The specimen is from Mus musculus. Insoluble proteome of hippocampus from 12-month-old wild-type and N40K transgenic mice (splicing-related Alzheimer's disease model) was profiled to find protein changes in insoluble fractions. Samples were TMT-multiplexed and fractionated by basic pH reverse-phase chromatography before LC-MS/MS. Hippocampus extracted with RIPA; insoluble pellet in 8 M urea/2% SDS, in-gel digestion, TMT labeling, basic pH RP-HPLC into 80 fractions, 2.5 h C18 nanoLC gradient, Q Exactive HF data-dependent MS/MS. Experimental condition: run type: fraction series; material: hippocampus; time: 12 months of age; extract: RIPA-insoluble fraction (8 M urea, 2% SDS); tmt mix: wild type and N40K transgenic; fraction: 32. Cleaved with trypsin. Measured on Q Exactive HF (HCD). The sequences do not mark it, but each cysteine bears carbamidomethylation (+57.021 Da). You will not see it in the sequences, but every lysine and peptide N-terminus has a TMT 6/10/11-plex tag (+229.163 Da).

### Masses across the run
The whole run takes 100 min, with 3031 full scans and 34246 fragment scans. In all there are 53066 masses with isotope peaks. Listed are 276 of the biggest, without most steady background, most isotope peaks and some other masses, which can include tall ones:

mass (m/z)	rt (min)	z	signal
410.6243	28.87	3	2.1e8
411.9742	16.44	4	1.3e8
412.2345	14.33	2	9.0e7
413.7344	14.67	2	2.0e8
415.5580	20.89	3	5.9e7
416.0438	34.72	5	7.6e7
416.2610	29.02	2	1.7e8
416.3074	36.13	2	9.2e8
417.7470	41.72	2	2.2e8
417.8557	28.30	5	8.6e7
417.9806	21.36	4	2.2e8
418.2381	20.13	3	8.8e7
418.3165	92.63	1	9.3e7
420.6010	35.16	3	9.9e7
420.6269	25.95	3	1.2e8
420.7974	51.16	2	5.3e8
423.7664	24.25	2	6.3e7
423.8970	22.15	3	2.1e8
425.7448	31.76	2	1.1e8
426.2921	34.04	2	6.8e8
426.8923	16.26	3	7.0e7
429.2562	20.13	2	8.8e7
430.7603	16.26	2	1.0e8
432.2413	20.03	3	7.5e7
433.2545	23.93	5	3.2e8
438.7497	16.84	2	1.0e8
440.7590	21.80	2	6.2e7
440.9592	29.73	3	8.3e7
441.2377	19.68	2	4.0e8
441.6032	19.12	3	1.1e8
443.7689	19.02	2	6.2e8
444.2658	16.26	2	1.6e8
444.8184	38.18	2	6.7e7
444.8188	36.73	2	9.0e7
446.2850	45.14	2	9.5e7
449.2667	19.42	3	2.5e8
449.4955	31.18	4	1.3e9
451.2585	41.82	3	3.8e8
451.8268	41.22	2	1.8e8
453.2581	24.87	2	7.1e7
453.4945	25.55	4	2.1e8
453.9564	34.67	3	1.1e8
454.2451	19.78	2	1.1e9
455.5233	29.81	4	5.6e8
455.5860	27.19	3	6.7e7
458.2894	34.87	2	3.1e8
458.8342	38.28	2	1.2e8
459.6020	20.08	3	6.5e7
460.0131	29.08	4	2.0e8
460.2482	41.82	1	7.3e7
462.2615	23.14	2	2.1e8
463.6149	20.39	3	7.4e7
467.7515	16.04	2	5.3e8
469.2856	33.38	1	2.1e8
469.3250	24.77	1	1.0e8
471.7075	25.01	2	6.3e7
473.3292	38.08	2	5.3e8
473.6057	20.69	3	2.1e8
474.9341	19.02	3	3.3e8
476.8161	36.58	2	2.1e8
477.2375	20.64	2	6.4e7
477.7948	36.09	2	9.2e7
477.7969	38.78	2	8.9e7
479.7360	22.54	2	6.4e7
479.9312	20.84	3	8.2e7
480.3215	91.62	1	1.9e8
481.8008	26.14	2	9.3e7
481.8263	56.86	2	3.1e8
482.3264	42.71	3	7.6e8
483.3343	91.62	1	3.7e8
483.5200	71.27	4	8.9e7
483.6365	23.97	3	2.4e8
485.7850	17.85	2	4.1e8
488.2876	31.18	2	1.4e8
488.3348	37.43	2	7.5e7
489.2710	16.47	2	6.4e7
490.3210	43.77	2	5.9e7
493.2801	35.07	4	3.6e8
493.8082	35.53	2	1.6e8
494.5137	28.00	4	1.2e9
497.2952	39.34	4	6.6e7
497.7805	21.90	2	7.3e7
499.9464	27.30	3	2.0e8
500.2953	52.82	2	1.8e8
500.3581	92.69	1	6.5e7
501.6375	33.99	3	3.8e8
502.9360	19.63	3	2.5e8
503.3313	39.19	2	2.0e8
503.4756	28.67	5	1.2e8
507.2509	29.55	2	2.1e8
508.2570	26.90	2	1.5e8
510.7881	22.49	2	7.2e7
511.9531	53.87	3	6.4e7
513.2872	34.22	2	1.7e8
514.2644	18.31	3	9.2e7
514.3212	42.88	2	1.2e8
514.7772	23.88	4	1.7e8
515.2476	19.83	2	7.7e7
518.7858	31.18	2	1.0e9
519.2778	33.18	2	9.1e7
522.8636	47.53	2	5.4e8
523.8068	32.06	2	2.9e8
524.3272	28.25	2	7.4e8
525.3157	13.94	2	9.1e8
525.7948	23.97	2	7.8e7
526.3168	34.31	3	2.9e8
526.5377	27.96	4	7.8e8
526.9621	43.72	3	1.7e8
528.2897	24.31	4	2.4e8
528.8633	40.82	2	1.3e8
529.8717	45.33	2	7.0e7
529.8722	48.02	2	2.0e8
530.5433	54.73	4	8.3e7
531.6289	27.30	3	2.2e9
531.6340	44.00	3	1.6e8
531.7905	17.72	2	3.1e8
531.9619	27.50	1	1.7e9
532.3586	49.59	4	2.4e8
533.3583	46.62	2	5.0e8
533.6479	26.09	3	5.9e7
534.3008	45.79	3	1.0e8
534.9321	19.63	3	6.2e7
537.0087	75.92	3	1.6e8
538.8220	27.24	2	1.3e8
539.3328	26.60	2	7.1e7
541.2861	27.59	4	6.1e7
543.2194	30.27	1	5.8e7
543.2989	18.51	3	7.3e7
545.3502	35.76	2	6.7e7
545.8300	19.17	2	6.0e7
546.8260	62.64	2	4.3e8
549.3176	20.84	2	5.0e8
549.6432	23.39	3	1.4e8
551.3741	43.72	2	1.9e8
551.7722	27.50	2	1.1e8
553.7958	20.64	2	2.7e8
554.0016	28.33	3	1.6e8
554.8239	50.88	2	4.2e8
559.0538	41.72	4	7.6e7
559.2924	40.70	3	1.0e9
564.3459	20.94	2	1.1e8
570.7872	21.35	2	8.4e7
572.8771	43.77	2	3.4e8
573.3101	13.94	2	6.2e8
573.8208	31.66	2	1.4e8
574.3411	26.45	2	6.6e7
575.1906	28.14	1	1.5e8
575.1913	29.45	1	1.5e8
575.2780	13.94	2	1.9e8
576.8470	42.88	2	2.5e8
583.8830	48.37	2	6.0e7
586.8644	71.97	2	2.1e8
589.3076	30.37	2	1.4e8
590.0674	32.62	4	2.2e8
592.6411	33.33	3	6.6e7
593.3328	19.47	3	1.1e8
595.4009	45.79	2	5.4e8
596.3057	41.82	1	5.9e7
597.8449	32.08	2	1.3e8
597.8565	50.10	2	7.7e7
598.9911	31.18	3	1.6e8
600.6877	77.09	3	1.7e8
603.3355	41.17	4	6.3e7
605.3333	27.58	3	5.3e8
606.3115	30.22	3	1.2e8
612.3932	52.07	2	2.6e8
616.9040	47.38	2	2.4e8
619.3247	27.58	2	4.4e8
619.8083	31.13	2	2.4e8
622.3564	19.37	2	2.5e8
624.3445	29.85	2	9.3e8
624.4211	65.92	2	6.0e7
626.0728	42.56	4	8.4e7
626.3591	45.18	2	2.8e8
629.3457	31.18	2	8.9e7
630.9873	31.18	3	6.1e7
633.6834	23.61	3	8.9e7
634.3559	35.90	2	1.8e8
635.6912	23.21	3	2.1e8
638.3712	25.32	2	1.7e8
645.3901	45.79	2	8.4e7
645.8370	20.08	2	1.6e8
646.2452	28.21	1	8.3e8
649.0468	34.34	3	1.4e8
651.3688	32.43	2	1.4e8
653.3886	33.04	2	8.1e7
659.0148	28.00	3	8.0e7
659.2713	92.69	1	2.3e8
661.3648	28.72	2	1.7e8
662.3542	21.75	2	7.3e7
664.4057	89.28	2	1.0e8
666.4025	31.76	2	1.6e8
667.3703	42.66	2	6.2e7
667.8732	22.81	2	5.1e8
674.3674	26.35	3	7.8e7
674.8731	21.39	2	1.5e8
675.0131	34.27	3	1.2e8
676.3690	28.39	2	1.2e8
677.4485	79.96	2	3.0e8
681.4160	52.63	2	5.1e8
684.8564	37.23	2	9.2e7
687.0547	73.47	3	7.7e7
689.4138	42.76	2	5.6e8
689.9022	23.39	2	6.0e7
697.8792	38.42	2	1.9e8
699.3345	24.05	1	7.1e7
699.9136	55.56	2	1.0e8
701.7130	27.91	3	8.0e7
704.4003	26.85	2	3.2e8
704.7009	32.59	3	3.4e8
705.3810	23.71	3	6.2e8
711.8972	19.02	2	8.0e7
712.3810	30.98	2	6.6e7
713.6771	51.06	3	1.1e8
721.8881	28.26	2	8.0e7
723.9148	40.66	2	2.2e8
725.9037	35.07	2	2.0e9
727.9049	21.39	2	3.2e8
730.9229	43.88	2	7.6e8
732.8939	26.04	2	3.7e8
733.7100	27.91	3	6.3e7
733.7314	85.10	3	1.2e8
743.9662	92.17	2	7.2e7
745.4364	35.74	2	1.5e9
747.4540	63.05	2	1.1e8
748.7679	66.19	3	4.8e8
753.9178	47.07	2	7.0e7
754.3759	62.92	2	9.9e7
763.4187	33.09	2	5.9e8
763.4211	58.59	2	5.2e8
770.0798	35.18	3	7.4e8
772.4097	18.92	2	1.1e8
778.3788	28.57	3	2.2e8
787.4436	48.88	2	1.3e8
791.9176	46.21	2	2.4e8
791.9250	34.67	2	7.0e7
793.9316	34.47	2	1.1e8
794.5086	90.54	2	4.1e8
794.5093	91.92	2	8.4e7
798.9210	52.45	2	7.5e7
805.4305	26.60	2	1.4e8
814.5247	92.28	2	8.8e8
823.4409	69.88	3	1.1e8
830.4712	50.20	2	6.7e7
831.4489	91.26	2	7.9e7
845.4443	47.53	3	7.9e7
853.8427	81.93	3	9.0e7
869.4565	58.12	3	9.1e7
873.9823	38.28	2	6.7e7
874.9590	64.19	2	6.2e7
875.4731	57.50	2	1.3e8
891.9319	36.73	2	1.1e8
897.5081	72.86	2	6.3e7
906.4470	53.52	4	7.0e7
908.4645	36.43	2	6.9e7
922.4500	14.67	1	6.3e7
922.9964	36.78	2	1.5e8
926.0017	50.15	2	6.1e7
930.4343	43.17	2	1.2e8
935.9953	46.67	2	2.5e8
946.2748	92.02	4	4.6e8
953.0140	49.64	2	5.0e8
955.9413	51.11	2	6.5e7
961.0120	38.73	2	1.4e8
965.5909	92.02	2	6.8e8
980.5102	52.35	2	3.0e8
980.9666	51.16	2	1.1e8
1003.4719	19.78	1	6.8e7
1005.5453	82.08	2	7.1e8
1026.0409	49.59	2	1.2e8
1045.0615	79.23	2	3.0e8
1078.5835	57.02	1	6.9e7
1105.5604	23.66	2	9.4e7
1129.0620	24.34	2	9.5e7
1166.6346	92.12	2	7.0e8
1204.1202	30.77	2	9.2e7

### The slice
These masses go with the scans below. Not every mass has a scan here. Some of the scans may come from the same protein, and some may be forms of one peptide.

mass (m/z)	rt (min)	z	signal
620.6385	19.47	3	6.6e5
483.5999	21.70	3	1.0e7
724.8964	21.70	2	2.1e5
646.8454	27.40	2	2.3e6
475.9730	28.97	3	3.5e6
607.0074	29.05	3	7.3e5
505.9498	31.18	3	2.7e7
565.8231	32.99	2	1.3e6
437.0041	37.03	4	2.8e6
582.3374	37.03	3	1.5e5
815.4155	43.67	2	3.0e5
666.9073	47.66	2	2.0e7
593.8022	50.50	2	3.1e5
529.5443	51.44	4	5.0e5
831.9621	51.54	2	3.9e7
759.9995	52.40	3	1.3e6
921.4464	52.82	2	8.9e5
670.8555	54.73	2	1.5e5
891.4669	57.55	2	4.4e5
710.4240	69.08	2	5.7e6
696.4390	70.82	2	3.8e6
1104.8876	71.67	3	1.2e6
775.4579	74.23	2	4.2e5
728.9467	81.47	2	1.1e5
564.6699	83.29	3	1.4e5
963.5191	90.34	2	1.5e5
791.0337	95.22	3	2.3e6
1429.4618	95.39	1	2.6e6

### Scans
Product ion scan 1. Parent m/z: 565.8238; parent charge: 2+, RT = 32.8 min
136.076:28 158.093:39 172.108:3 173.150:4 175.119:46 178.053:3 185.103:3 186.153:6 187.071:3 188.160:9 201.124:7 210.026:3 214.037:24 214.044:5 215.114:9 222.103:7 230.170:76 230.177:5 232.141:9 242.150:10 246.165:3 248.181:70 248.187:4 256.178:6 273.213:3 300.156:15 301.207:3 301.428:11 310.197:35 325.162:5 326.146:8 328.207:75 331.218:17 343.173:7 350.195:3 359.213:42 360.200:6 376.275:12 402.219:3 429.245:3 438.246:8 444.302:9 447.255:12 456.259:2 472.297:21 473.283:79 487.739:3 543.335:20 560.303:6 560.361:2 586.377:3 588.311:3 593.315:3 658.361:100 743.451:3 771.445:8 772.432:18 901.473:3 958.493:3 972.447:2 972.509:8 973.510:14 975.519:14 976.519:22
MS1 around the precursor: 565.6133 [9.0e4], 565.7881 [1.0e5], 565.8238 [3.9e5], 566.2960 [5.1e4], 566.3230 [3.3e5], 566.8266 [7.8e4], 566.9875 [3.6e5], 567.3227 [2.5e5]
Interpreted peaks:
658.361	b4
473.283	y4
230.170	intact tag
175.119	y1
359.213	b1
158.093	y1-NH3
472.297	b2
543.335	b3
772.432	y7
331.218	a1
300.156	int(LAD)
242.150	int(LQ)
232.141	y2
215.114	y2-NH3
444.302	a2
771.445	b5
343.173	y3-NH3
360.200	y3
588.311	y5
187.071	int(AD)
743.451	a5
456.259	y4-NH3
Top candidate: ELADLQGR
Confidence: 0.99
Close rivals: none found

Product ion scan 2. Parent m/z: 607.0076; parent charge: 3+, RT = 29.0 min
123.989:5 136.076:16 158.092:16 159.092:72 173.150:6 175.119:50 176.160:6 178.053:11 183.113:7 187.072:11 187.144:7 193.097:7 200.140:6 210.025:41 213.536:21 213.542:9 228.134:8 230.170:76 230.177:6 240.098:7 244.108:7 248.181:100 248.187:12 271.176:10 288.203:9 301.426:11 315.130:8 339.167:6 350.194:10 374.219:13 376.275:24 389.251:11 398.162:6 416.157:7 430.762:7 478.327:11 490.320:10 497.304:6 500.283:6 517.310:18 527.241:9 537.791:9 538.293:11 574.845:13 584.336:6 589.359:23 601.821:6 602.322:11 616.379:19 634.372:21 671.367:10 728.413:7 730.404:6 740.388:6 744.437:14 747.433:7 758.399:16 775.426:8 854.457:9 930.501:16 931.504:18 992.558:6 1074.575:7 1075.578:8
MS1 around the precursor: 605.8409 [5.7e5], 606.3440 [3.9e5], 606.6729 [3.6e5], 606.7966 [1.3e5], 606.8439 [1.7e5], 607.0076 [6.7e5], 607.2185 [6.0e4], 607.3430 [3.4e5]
Interpreted peaks:
230.170	intact tag
175.119	y1
616.379	y5
517.310	y4
931.504	y8 isotope
930.501	y8
758.399	b5-NH3
158.092	y1-NH3
744.437	y6
538.293	b8 2+ isotope
389.251	y3
602.322	b9 2+ isotope
671.367	b4-NH3
271.176	y2-NH3
537.791	b8 2+
288.203	y2
315.130	int(GEQ)
775.426	b5
1075.578	b8 isotope
1074.575	b8
747.433	a5
497.304	b2-NH3
500.283	y4-NH3
584.336	b3-NH3
601.821	b9 2+
Top candidate: RQSSSLGEQVQTLR via the M+1 peak
Confidence: 0.98
Close rivals: none found

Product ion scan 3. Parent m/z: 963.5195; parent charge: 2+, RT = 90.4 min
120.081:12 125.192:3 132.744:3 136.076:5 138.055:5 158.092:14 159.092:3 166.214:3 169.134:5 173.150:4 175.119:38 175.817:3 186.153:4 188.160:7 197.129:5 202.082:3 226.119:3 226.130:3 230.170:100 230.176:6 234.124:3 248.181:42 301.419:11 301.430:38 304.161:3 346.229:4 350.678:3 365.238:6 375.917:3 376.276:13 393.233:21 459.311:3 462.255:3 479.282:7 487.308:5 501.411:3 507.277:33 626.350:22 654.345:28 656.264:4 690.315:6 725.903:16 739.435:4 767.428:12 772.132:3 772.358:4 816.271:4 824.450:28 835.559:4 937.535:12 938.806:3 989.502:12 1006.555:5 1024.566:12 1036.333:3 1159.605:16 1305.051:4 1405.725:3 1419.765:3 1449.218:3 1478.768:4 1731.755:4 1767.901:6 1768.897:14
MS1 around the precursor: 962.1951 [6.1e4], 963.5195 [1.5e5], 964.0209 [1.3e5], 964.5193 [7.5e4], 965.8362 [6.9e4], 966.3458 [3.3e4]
Interpreted peaks:
230.170	intact tag
175.119	y1
507.277	b2
654.345	b3
824.450	b5
626.350	a3
393.233	b1
1159.605	y11
158.092	y1-NH3
989.502	y9
1024.566	b7
937.535	b6
767.428	b4
120.081	immonium F
479.282	a2
690.315	y6
365.238	a1
1006.555	b7-H2O
136.076	immonium Y
772.358	y7-NH3
739.435	a4
1419.765	y13
304.161	y2
202.082	int(SN)
Top candidate: YNFLGISIVGQSNER
Confidence: 0.99
Close rivals: none found

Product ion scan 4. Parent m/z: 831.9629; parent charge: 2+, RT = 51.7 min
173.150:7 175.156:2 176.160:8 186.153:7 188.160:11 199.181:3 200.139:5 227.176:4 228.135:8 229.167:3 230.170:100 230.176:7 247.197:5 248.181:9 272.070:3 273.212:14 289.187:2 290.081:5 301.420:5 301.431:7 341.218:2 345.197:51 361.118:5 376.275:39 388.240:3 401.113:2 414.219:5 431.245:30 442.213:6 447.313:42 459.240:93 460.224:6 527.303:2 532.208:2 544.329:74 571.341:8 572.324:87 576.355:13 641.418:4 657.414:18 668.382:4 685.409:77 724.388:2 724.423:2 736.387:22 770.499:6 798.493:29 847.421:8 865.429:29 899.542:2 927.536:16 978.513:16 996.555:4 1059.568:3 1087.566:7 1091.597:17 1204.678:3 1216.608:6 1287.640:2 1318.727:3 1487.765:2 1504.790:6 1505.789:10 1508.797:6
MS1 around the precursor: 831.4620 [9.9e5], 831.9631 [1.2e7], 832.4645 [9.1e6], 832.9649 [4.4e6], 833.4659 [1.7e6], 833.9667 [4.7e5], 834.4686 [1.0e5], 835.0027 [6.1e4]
Interpreted peaks:
230.170	intact tag
459.240	b2
572.324	b3
685.409	b4
544.329	a3
345.197	b1
447.313	y2
376.275	y1
431.245	a2
865.429	y5
798.493	b5
736.387	y4
657.414	a4
1091.597	y7
927.536	b6
978.513	y6
576.355	y3
228.135	int(NI)
847.421	y5-H2O
1087.566	b7
770.499	a5
1216.608	b8
442.213	b2-NH3
361.118	int(CEA)
290.081	int(EC)
200.139	int(NI-CO)
227.176	int(IL)
668.382	b4-NH3
199.181	int(IL-CO)
1204.678	y8
272.070	int(EC-H2O)
1318.727	y9
1059.568	a7
341.218	int(NIL)
899.542	a6
532.208	int(IECE)
1287.640	b9
Top candidate: DNILIECEAK
Confidence: 0.99
Close rivals: none found

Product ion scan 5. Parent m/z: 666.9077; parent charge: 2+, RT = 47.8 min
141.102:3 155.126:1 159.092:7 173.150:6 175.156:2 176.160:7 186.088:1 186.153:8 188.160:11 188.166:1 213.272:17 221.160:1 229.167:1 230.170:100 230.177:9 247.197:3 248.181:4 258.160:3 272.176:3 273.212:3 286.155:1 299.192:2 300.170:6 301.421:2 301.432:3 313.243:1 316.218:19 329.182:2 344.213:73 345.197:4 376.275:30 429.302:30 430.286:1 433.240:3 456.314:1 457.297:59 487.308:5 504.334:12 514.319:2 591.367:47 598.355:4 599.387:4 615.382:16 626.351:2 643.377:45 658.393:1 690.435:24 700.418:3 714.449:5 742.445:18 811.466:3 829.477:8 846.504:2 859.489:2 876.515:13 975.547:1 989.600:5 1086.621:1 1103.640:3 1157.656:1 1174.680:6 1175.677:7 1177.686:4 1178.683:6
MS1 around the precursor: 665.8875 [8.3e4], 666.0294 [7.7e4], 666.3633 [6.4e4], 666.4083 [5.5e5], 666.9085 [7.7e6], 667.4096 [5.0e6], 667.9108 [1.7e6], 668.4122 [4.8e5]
Interpreted peaks:
230.170	intact tag
344.213	b1
457.297	b2
591.367	y3
643.377	b3
429.302	a2
376.275	y1
690.435	y4
316.218	a1
742.445	b4
615.382	a3
876.515	y5
504.334	y2
829.477	b5
159.092	immonium W
300.170	int(LW)
989.600	y6
714.449	a4
487.308	y2-NH3
811.466	b5-H2O
258.160	int(WV-CO)
272.176	int(LW-CO)
626.351	b3-NH3
859.489	y5-NH3
286.155	int(WV)
658.393	p-NH3 2+
Top candidate: NLWVSQK
Confidence: 0.99
Close rivals: none found

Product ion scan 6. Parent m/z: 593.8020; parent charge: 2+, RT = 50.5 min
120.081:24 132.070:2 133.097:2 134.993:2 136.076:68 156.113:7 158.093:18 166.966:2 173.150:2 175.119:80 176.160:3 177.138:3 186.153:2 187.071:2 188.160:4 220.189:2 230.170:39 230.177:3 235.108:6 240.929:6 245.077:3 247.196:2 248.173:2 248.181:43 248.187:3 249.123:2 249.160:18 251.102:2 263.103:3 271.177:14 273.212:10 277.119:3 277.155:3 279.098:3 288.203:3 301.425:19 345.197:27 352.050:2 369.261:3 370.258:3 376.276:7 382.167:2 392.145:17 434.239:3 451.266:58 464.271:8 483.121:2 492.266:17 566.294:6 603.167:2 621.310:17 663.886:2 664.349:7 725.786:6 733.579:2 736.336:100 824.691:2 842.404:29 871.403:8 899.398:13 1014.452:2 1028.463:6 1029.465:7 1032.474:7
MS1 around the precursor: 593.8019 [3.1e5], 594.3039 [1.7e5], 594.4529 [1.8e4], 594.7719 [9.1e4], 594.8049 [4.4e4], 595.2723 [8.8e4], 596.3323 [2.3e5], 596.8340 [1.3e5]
Interpreted peaks:
736.336	b4
175.119	y1
136.076	immonium Y
451.266	y3
230.170	intact tag
842.404	y6
345.197	b1
120.081	immonium F
158.093	y1-NH3
249.160	int(YI-CO)
621.310	b3
492.266	b2
392.145	int(FED)
271.177	y2-NH3
899.398	b5
871.403	a5
464.271	a2
566.294	y4
277.155	int(YI)
288.203	y2
279.098	int(DY)
277.119	int(FE)
245.077	int(ED)
434.239	y3-NH3
249.123	int(FE-CO)
251.102	int(DY-CO)
Top candidate: DFEDYIR
Confidence: 0.99
Close rivals: none found

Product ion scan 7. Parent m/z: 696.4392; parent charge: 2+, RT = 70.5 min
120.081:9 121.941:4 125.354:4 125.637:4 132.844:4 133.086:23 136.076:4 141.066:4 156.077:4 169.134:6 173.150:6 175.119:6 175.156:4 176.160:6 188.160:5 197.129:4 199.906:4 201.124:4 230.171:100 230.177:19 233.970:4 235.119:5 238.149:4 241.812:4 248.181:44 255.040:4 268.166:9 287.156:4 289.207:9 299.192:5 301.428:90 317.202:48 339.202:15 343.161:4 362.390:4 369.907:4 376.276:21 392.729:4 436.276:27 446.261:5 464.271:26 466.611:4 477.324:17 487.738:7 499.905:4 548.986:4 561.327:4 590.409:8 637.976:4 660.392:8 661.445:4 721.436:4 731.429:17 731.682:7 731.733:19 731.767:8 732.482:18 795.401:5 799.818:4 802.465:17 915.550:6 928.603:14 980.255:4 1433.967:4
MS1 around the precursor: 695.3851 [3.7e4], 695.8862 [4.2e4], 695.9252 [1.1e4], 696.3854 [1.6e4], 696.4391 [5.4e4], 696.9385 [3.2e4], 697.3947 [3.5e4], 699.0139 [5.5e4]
Interpreted peaks:
230.171	intact tag
317.202	b1
436.276	a2
464.271	b2
376.276	y1
732.482	y5
731.429	b5
802.465	b6
477.324	y2
339.202	int(PVAA)
928.603	y7
120.081	immonium F
289.207	a1
268.166	int(PVA)
660.392	b4
590.409	y3
915.550	b7
446.261	b2-H2O
561.327	b3
661.445	y4
Top candidate: SFPVAALTK
Confidence: 0.99
Close rivals: none found

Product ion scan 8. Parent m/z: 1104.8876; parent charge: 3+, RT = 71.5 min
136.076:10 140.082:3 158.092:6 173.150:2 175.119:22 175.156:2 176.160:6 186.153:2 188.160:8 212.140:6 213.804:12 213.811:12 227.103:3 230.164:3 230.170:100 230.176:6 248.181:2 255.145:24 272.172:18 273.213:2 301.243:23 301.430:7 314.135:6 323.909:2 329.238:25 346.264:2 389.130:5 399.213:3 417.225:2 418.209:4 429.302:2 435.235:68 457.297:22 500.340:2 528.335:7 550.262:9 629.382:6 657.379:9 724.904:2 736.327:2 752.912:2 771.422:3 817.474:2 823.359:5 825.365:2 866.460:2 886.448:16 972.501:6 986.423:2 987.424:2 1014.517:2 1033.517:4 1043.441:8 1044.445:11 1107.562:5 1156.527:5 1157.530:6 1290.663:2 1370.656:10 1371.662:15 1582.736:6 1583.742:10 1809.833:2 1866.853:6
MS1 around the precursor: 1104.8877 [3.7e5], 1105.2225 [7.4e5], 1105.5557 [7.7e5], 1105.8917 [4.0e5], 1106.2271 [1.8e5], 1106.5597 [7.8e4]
Interpreted peaks:
230.170	intact tag
435.235	y3
329.238	b1
255.145	y2-NH3
301.243	a1
175.119	y1
457.297	b2
272.172	y2
886.448	b6
1371.662	y12 isotope
1044.445	y9 isotope
1583.742	y14 isotope
1370.656	y12
136.076	immonium Y
550.262	y4
657.379	b4
1043.441	y9
528.335	b3
314.135	int(PDT)
1582.736	y14
158.092	y1-NH3
629.382	a4
1157.530	y10 isotope
1156.527	y10
823.359	y7
389.130	int(SGED)
418.209	y3-NH3
1033.517	b7
771.422	b5
227.103	int(PE)
429.302	a2
736.327	y6
500.340	a3
417.225	y3-H2O
987.424	y8 isotope
752.912	b10 2+
986.423	y8
Top candidate: VQAENDFGKGPEPDTIIGYSGEDYPR
Confidence: 0.99
Close rivals: none found

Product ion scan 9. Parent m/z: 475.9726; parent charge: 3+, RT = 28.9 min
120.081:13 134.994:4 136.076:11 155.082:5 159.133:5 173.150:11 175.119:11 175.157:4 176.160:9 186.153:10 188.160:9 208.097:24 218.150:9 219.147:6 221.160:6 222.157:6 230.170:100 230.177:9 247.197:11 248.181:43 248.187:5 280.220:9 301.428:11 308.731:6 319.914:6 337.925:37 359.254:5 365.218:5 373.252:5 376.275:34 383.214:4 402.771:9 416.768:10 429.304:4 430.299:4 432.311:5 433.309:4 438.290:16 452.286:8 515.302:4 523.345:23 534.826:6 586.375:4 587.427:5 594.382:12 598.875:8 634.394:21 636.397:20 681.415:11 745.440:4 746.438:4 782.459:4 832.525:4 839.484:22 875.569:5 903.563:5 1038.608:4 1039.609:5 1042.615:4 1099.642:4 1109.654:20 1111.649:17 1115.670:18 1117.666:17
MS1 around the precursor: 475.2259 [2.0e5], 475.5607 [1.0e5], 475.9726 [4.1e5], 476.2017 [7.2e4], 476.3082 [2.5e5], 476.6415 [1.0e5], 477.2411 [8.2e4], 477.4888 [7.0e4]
Interpreted peaks:
230.170	intact tag
376.275	y1
523.345	y2
839.484	y6
120.081	immonium F
594.382	y3
681.415	y4
416.768	b4 2+
452.286	b5 2+
587.427	b1
903.563	b5
875.569	a5
373.252	b3 2+
832.525	b4
782.459	y5
Top candidate: KGTSAFK
Confidence: 0.99
Close rivals: none found

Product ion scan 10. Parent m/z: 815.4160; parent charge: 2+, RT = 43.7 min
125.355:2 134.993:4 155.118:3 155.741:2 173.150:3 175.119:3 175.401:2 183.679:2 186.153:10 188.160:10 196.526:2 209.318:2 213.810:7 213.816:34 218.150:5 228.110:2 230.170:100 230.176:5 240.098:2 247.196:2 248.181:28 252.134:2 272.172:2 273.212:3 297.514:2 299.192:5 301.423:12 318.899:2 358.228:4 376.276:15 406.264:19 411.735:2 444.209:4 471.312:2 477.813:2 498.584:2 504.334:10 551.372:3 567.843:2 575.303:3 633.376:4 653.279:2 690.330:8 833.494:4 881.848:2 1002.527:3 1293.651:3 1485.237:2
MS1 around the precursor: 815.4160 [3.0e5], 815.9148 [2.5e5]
Interpreted peaks: -
Top candidate: unidentified

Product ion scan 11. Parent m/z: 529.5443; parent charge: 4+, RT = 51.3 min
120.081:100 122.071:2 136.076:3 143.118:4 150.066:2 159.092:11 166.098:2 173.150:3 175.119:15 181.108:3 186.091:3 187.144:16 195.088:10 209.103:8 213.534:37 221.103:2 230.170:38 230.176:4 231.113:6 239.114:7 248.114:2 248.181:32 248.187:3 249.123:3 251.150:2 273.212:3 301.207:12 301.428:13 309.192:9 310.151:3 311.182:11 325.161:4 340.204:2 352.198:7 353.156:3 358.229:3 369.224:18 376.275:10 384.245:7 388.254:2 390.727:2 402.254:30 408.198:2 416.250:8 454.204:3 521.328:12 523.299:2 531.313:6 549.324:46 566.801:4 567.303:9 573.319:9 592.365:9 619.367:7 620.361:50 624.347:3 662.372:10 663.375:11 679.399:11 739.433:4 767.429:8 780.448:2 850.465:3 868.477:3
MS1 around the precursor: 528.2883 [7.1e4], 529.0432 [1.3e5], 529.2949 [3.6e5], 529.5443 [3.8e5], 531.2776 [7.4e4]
Interpreted peaks:
120.081	immonium F
620.361	b4
549.324	b3
230.170	intact tag
402.254	b2
369.224	y3
175.119	y1
521.328	a3
301.207	b1
311.182	int(PGR)
679.399	y6
663.375	y6-NH3 isotope
662.372	y6-NH3
567.303	y11 2+ isotope
592.365	a4
767.429	b5
209.103	int(AH)
352.198	y3-NH3
384.245	b2-H2O
239.114	int(HT)
531.313	b3-H2O
231.113	int(TF-H2O)
739.433	a5
566.801	y11 2+
868.477	b6
249.123	int(TF)
353.156	int(GSAH)
273.212	a1
850.465	b6-H2O
181.108	int(AH-CO)
310.151	int(AHT)
780.448	y7
390.727	y7 2+
221.103	int(HT-H2O)
340.204	y6 2+
Top candidate: ATFAFTLGSAHTPGRPPR via the M+2 peak
Confidence: 0.99
Close rivals: none found

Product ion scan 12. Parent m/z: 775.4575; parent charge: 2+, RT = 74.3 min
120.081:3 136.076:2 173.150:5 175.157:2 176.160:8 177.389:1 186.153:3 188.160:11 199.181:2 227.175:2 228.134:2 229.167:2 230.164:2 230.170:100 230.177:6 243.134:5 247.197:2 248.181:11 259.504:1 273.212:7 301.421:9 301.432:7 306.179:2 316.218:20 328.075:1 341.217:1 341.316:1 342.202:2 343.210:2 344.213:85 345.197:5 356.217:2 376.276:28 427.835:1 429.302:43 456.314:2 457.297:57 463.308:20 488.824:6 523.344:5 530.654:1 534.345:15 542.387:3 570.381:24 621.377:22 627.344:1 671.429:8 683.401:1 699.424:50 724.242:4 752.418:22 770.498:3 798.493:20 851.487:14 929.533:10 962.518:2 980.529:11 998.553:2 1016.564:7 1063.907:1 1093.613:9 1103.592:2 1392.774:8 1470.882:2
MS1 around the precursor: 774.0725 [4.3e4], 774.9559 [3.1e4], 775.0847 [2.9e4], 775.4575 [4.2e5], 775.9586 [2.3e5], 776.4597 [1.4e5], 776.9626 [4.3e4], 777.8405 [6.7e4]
Interpreted peaks:
230.170	intact tag
344.213	b1
457.297	b2
699.424	b4
429.302	a2
376.276	y1
570.381	b3
752.418	y5
621.377	y4
463.308	y2
316.218	a1
798.493	b5
534.345	y3
851.487	y6
980.529	y7
929.533	b6
1093.613	y8
671.429	a4
1016.564	b7
243.134	int(IE)
770.498	a5
542.387	a3
356.217	int(IIE)
998.553	b7-H2O
227.175	int(II)
962.518	y7-H2O
199.181	int(II-CO)
342.202	int(IEV)
Top candidate: NIIEVMSASK
Confidence: 0.99
Close rivals: none found

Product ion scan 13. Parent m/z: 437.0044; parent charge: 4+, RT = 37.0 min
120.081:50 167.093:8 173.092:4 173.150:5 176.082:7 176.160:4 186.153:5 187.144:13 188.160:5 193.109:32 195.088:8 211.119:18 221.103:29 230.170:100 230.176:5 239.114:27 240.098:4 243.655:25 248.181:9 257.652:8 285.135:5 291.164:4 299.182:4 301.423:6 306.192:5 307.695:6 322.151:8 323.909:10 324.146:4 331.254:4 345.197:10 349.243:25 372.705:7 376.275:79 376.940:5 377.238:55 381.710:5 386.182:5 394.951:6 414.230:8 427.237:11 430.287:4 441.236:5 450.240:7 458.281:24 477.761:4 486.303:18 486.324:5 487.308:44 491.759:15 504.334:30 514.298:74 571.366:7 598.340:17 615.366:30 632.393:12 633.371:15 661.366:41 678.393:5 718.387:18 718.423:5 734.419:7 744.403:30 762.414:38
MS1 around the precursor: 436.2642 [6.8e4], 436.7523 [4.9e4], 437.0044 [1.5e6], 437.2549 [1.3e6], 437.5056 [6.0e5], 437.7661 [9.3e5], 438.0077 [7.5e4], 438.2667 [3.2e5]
Interpreted peaks:
230.170	intact tag
376.275	y1
514.298	b2
377.238	b1
120.081	immonium F
487.308	y2-NH3
661.366	b3
762.414	b4
504.334	y2
744.403	b4-H2O
615.366	y3-NH3
221.103	int(TH-H2O)
239.114	int(TH)
349.243	a1
211.119	int(TH-CO)
486.303	a2
491.759	b6-H2O 2+
633.371	a3
632.393	y3
257.652	b2 2+
450.240	b5 2+
372.705	b4-H2O 2+
734.419	a4
285.135	int(HF)
486.324	y2-H2O
381.710	b4 2+
386.182	int(HFT)
441.236	b5-H2O 2+
Top candidate: FHFTHTIQQK
Confidence: 0.99
Close rivals: none found

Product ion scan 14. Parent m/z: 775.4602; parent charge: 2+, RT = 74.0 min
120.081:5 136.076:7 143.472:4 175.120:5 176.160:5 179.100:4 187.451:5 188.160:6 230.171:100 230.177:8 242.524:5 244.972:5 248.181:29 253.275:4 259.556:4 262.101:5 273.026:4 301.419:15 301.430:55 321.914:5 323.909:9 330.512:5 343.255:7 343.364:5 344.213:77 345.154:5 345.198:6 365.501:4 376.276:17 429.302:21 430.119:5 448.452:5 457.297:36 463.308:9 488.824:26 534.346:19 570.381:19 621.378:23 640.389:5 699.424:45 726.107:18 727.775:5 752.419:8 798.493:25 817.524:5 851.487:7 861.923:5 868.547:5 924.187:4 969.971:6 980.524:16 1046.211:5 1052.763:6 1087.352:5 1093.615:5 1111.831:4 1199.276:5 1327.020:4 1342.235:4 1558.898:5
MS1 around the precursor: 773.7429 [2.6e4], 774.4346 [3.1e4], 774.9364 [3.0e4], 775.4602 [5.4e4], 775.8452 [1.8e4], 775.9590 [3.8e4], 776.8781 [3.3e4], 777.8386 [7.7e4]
The same precursor as scan 12 and at about the same time. Shared peaks include scan 12's y1, y2, y3, y4, y5, y6, y7 and y8.
Interpreted peaks:
230.171	intact tag
344.213	b1
699.424	b4
457.297	b2
798.493	b5
621.378	y4
429.302	a2
570.381	b3
534.346	y3
376.276	y1
980.524	y7
463.308	y2
752.419	y5
851.487	y6
1093.615	y8
Top candidate: NIIEVMSASK
Confidence: 0.99
Close rivals: none found

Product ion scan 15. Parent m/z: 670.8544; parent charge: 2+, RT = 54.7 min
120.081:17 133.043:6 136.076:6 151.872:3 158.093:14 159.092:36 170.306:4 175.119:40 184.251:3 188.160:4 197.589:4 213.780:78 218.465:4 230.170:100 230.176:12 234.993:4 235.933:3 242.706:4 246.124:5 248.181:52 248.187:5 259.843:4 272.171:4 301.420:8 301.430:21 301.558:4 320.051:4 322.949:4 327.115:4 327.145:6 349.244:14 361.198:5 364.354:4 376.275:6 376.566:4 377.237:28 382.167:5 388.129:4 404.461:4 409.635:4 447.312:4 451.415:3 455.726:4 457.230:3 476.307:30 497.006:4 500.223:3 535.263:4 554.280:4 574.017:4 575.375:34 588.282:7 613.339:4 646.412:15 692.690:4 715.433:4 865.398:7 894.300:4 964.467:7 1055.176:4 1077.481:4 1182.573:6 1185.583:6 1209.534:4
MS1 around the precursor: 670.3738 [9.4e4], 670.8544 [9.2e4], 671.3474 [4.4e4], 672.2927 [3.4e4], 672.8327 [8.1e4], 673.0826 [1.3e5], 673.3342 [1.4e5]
Interpreted peaks:
230.170	intact tag
175.119	y1
159.092	immonium W
575.375	b3
476.307	b2
377.237	b1
120.081	immonium F
646.412	b4
158.093	y1-NH3
349.244	a1
964.467	y8
865.398	y7
133.043	immonium C(cam)
361.198	y2
535.263	y4
Top candidate: FVVACSSWR
Confidence: 0.99
Close rivals: none found

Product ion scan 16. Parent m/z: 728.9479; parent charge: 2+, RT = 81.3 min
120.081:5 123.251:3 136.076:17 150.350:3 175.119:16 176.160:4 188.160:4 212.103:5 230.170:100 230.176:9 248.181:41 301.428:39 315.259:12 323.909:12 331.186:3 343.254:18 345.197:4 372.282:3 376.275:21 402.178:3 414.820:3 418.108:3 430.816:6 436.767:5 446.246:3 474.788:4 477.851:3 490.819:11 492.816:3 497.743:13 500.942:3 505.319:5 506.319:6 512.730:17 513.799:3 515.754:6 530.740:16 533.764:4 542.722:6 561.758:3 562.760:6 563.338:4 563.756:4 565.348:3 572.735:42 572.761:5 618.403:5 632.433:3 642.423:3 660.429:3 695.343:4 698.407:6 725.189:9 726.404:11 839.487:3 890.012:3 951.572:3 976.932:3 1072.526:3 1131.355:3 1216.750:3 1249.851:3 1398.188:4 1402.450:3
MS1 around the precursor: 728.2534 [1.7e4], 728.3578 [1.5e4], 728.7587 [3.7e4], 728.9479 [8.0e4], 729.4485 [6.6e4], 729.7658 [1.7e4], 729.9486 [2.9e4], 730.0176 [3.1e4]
Interpreted peaks:
230.170	intact tag
376.275	y1
343.254	b1
136.076	immonium Y
315.259	a1
726.404	b4
506.319	b2
698.407	a4
618.403	y3
505.319	y2
563.338	b3
951.572	y6
839.487	b5
Top candidate: LYGYLIEK
Confidence: 0.99
Close rivals: none found

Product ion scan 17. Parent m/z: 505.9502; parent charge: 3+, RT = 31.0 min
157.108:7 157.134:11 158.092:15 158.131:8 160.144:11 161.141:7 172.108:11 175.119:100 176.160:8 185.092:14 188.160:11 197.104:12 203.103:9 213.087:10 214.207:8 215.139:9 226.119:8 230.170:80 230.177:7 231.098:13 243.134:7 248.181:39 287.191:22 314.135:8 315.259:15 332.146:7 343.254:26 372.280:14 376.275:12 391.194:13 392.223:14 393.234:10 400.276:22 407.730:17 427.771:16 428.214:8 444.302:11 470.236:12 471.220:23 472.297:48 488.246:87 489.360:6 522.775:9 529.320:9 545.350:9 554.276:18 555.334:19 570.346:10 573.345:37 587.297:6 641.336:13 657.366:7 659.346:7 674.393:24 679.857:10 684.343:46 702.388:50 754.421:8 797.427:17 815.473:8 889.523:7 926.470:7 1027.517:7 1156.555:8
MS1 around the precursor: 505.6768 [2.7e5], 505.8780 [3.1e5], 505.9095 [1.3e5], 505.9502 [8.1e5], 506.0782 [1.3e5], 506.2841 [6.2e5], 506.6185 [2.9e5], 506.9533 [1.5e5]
Interpreted peaks:
175.119	y1
488.246	y4
230.170	intact tag
702.388	b4
472.297	b2
684.343	y6-NH3
573.345	b3
343.254	b1
674.393	a4
471.220	y4-NH3
555.334	b3-H2O
797.427	y7-NH3
407.730	y7 2+
158.092	y1-NH3
315.259	a1
185.092	int(PS)
391.194	y3
231.098	int(ET)
470.236	y4-H2O
444.302	a2
213.087	int(ET-H2O)
215.139	int(EL-CO)
545.350	a3
203.103	int(ET-CO)
522.775	y9 2+
815.473	b5
314.135	int(PSE)
1156.555	y10-NH3
1027.517	y9-NH3
926.470	y8-NH3
157.108	y1-H2O
243.134	int(EL)
587.297	y10 2+
Top candidate: LETELGRPSER
Confidence: 0.99
Close rivals: none found

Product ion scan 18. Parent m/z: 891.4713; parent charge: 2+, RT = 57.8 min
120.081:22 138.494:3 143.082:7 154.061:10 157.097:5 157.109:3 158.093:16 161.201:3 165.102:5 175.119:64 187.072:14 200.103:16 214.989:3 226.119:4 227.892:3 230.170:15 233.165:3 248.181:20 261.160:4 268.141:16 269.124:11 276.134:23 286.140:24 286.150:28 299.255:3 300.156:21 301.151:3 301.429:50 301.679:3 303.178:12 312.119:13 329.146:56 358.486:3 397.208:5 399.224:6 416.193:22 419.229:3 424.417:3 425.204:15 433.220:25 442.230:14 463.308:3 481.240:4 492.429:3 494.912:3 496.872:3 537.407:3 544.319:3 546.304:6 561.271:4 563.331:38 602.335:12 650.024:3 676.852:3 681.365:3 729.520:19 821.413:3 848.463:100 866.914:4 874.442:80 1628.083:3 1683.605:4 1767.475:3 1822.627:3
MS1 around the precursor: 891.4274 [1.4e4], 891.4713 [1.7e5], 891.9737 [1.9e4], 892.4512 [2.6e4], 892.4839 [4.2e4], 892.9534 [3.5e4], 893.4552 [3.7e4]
Interpreted peaks: -
Top candidate: unassigned

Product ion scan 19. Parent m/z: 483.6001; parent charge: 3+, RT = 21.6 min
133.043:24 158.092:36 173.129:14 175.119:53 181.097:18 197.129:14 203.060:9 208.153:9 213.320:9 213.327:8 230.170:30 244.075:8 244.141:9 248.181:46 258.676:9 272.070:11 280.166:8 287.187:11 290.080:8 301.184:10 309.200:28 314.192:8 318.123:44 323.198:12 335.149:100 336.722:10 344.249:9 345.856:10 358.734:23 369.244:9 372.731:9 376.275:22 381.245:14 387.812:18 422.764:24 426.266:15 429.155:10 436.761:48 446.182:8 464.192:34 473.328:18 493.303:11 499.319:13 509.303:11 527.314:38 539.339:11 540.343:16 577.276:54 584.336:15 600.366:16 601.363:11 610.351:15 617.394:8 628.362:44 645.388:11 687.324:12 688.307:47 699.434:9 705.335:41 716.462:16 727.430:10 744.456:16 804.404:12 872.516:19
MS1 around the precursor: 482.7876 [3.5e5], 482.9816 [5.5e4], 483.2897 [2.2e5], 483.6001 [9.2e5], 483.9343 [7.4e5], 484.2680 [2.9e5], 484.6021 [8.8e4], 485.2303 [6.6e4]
Interpreted peaks:
335.149	y2
577.276	y4
175.119	y1
436.761	b6 2+
688.307	y5-NH3
318.123	y2-NH3
628.362	b4-NH3
705.335	y5
527.314	b3-NH3
158.092	y1-NH3
464.192	y3
230.170	intact tag
133.043	immonium C(cam)
872.516	b6
716.462	a5
744.456	b5
426.266	b2-NH3
323.198	b4 2+
687.324	y5-H2O
804.404	y6
645.388	b4
493.303	b7 2+
272.070	int(EC-H2O)
727.430	b5-NH3
372.731	b5 2+
290.080	int(EC)
314.192	b4-H2O 2+
446.182	y3-H2O
617.394	a4
Top candidate: RGTTVQLECR
Confidence: 0.99
Close rivals: none found

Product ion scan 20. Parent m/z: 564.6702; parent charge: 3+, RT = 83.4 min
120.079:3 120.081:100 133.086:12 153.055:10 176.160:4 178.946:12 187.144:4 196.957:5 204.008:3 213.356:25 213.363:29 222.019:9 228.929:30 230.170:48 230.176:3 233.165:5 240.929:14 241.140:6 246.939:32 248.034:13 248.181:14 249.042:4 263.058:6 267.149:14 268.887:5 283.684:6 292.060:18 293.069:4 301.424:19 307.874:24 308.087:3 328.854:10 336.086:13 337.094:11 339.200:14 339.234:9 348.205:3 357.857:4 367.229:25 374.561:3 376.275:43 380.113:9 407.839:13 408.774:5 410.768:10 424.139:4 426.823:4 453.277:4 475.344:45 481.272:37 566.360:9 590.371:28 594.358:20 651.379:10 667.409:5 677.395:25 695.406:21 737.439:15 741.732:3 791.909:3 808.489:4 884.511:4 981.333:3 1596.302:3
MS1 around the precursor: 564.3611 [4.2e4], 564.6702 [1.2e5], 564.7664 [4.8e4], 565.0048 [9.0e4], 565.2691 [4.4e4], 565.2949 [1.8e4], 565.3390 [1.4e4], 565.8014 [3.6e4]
Interpreted peaks:
120.081	immonium F
230.170	intact tag
475.344	y2
376.275	y1
481.272	b2
590.371	y3
367.229	b1
677.395	b4-H2O
695.406	b4
594.358	b3
737.439	y4
339.200	b4-H2O 2+
566.360	a3
339.234	a1
241.140	b2 2+
667.409	a4
808.489	b5
453.277	a2
884.511	y5
348.205	b4 2+
Top candidate: HNLTIFFDVK
Confidence: 0.99
Close rivals: none found

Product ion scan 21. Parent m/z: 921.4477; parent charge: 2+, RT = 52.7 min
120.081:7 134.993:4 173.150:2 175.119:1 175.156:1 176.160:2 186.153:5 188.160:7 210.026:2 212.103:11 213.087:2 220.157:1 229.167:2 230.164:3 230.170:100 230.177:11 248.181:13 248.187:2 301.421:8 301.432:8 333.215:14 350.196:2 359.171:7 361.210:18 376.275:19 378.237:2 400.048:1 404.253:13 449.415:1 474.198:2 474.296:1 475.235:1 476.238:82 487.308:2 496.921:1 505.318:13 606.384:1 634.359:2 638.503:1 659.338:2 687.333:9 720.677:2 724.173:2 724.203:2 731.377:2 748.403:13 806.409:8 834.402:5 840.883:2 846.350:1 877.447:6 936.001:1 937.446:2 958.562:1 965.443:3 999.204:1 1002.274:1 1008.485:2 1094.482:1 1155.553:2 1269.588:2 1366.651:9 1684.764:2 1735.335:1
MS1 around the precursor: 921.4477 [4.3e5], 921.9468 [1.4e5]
Interpreted peaks:
230.170	intact tag
476.238	b2
376.275	y1
361.210	b1
333.215	a1
748.403	y4
505.318	y2
212.103	int(PN)
1366.651	y9
687.333	b4
806.409	a5
120.081	immonium F
359.171	int(PNF)
877.447	y5
834.402	b5
965.443	b6
937.446	a6
659.338	a4
213.087	int(DP)
731.377	y4-NH3
1155.553	y7
1008.485	y6
634.359	y3
1269.588	y8
474.198	int(DPNF)
487.308	y2-H2O
1094.482	b7
Top candidate: MDPNFMENEEK
Confidence: 0.99
Close rivals: none found

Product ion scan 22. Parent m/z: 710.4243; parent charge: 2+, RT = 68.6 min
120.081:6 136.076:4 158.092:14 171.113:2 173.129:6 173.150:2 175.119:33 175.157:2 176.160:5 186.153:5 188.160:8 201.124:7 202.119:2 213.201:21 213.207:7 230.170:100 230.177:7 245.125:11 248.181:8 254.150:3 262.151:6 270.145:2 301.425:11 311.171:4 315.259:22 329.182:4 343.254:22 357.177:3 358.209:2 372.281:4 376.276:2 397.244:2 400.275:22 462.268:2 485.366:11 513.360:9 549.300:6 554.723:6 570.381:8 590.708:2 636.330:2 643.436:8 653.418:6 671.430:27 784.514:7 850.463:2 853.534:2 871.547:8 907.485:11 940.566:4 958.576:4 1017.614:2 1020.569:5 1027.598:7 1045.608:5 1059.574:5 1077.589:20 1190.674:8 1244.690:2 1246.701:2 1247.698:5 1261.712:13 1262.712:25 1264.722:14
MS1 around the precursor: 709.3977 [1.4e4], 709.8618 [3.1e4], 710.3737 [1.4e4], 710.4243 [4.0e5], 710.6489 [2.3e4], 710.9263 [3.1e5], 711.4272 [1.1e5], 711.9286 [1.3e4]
Interpreted peaks:
230.170	intact tag
175.119	y1
671.430	b5
315.259	a1
400.275	b2
343.254	b1
1077.589	y11
158.092	y1-NH3
245.125	y2-NH3
485.366	a3
907.485	y9
513.360	b3
871.547	b7
570.381	b4
643.436	a5
201.124	int(LS)
784.514	b6
1027.598	b9-H2O
262.151	y2
173.129	int(LS-CO)
653.418	b5-H2O
549.300	y5
1020.569	y10
1059.574	y11-H2O
1045.608	b9
958.576	b8
940.566	b8-H2O
329.182	int(GLGT)
372.281	a2
462.268	y4
1017.614	a9
850.463	y8
636.330	y6
358.209	y3-NH3
853.534	b7-H2O
171.113	int(GL)
Top candidate: LGLGTLSSSLSR
Confidence: 0.99
Close rivals: none found

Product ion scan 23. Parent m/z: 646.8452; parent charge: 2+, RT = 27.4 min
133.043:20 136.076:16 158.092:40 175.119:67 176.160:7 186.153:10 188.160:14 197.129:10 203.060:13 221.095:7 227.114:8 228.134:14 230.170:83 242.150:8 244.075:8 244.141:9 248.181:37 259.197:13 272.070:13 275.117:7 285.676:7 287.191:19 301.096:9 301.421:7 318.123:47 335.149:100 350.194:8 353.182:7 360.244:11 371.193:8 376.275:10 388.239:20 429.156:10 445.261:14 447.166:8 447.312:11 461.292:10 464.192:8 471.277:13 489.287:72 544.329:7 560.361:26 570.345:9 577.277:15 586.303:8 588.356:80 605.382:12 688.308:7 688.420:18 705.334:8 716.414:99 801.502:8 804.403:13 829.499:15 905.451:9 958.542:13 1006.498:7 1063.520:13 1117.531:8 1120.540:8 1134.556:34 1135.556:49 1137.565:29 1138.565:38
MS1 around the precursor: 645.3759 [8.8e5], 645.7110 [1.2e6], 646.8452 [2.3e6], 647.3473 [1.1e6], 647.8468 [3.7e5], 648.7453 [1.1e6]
Against scan 19, the neutral mass is about 156.10 Da lighter. The peaks in common include that scan's y1, y2, y3, y4, y5 and y6. Shifted by that mass: that scan's b4 to 489.287 (b3 here), b5 to 588.356 (b4 here), b6 to 716.414 (b5 here).
Interpreted peaks:
335.149	y2
716.414	b5
230.170	intact tag
588.356	b4
489.287	b3
175.119	y1
318.123	y2-NH3
158.092	y1-NH3
560.361	a4
388.239	b2
133.043	immonium C(cam)
287.191	b1
688.420	a5
829.499	b6
577.277	y4
228.134	int(VQ)
958.542	b7
471.277	b3-H2O
804.403	y6
259.197	a1
360.244	a2
461.292	a3
905.451	y7
570.345	b4-H2O
447.166	y3-NH3
464.192	y3
242.150	int(QL)
705.334	y5
801.502	a6
371.193	int(QLE)
688.308	y5-NH3
353.182	int(QLE-H2O)
1006.498	y8
Top candidate: GTTVQLECR
Confidence: 0.99
Close rivals: none found

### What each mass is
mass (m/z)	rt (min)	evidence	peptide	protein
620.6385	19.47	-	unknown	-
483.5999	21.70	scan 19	RGTTVQLECR	Nfasc
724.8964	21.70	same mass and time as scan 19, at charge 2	RGTTVQLECR	Nfasc
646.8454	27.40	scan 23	GTTVQLECR	Nfasc
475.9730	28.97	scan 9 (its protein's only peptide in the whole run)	KGTSAFK	Abcg2 (rests on one peptide)
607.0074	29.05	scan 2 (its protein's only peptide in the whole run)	RQSSSLGEQVQTLR via the M+1 peak	Crocc (rests on one peptide)
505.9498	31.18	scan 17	LETELGRPSER	Sbf1
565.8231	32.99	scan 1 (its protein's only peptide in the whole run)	ELADLQGR	Crocc (rests on one peptide)
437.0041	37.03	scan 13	FHFTHTIQQK	Nfasc
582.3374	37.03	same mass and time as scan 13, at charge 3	FHFTHTIQQK	Nfasc
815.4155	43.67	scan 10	unknown	-
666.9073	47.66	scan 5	NLWVSQK	Nfasc
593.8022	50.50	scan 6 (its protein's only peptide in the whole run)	DFEDYIR	Abca3 (rests on one peptide)
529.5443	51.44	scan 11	ATFAFTLGSAHTPGRPPR via the M+2 peak	Sbf1
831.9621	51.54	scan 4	DNILIECEAK	Nfasc
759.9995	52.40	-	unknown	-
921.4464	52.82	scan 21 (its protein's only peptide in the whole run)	MDPNFMENEEK	Cwc22 (rests on one peptide)
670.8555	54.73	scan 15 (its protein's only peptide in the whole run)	FVVACSSWR	Crot (rests on one peptide)
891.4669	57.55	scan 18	unknown	-
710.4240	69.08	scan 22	LGLGTLSSSLSR	Sbf1
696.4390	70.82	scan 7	SFPVAALTK	Sbf1
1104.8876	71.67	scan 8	VQAENDFGKGPEPDTIIGYSGEDYPR	Nfasc
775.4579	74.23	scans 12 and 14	NIIEVMSASK	Ap3d1
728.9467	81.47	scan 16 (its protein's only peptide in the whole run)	LYGYLIEK	Mdh1b (rests on one peptide)
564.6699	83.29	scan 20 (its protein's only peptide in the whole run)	HNLTIFFDVK	Gde1 (rests on one peptide)
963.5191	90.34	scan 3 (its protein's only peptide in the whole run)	YNFLGISIVGQSNER	Dvl2 (or a close relative) (rests on one peptide)
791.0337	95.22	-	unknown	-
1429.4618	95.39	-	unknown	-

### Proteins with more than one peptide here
- Scans 1 and 2: 2 peptides of Rootletin (Crocc, Q8CJ40). These scans cover residues 1303-1310 and 1775-1788 of its 2009 residues.
- Scans 4, 5, 8, 13, 19 and 23: 6 peptides of Neurofascin (Nfasc, E9PW06). These scans cover residues 51-60, 211-220, 546-555, 797-822 and 870-876 of its 1174 residues.
- Scans 7, 11, 17 and 22: 4 peptides of Myotubularin-related protein 5 (Sbf1, Q6ZPE2). These scans cover residues 955-963, 1022-1039, 1133-1144 and 1660-1670 of its 1867 residues.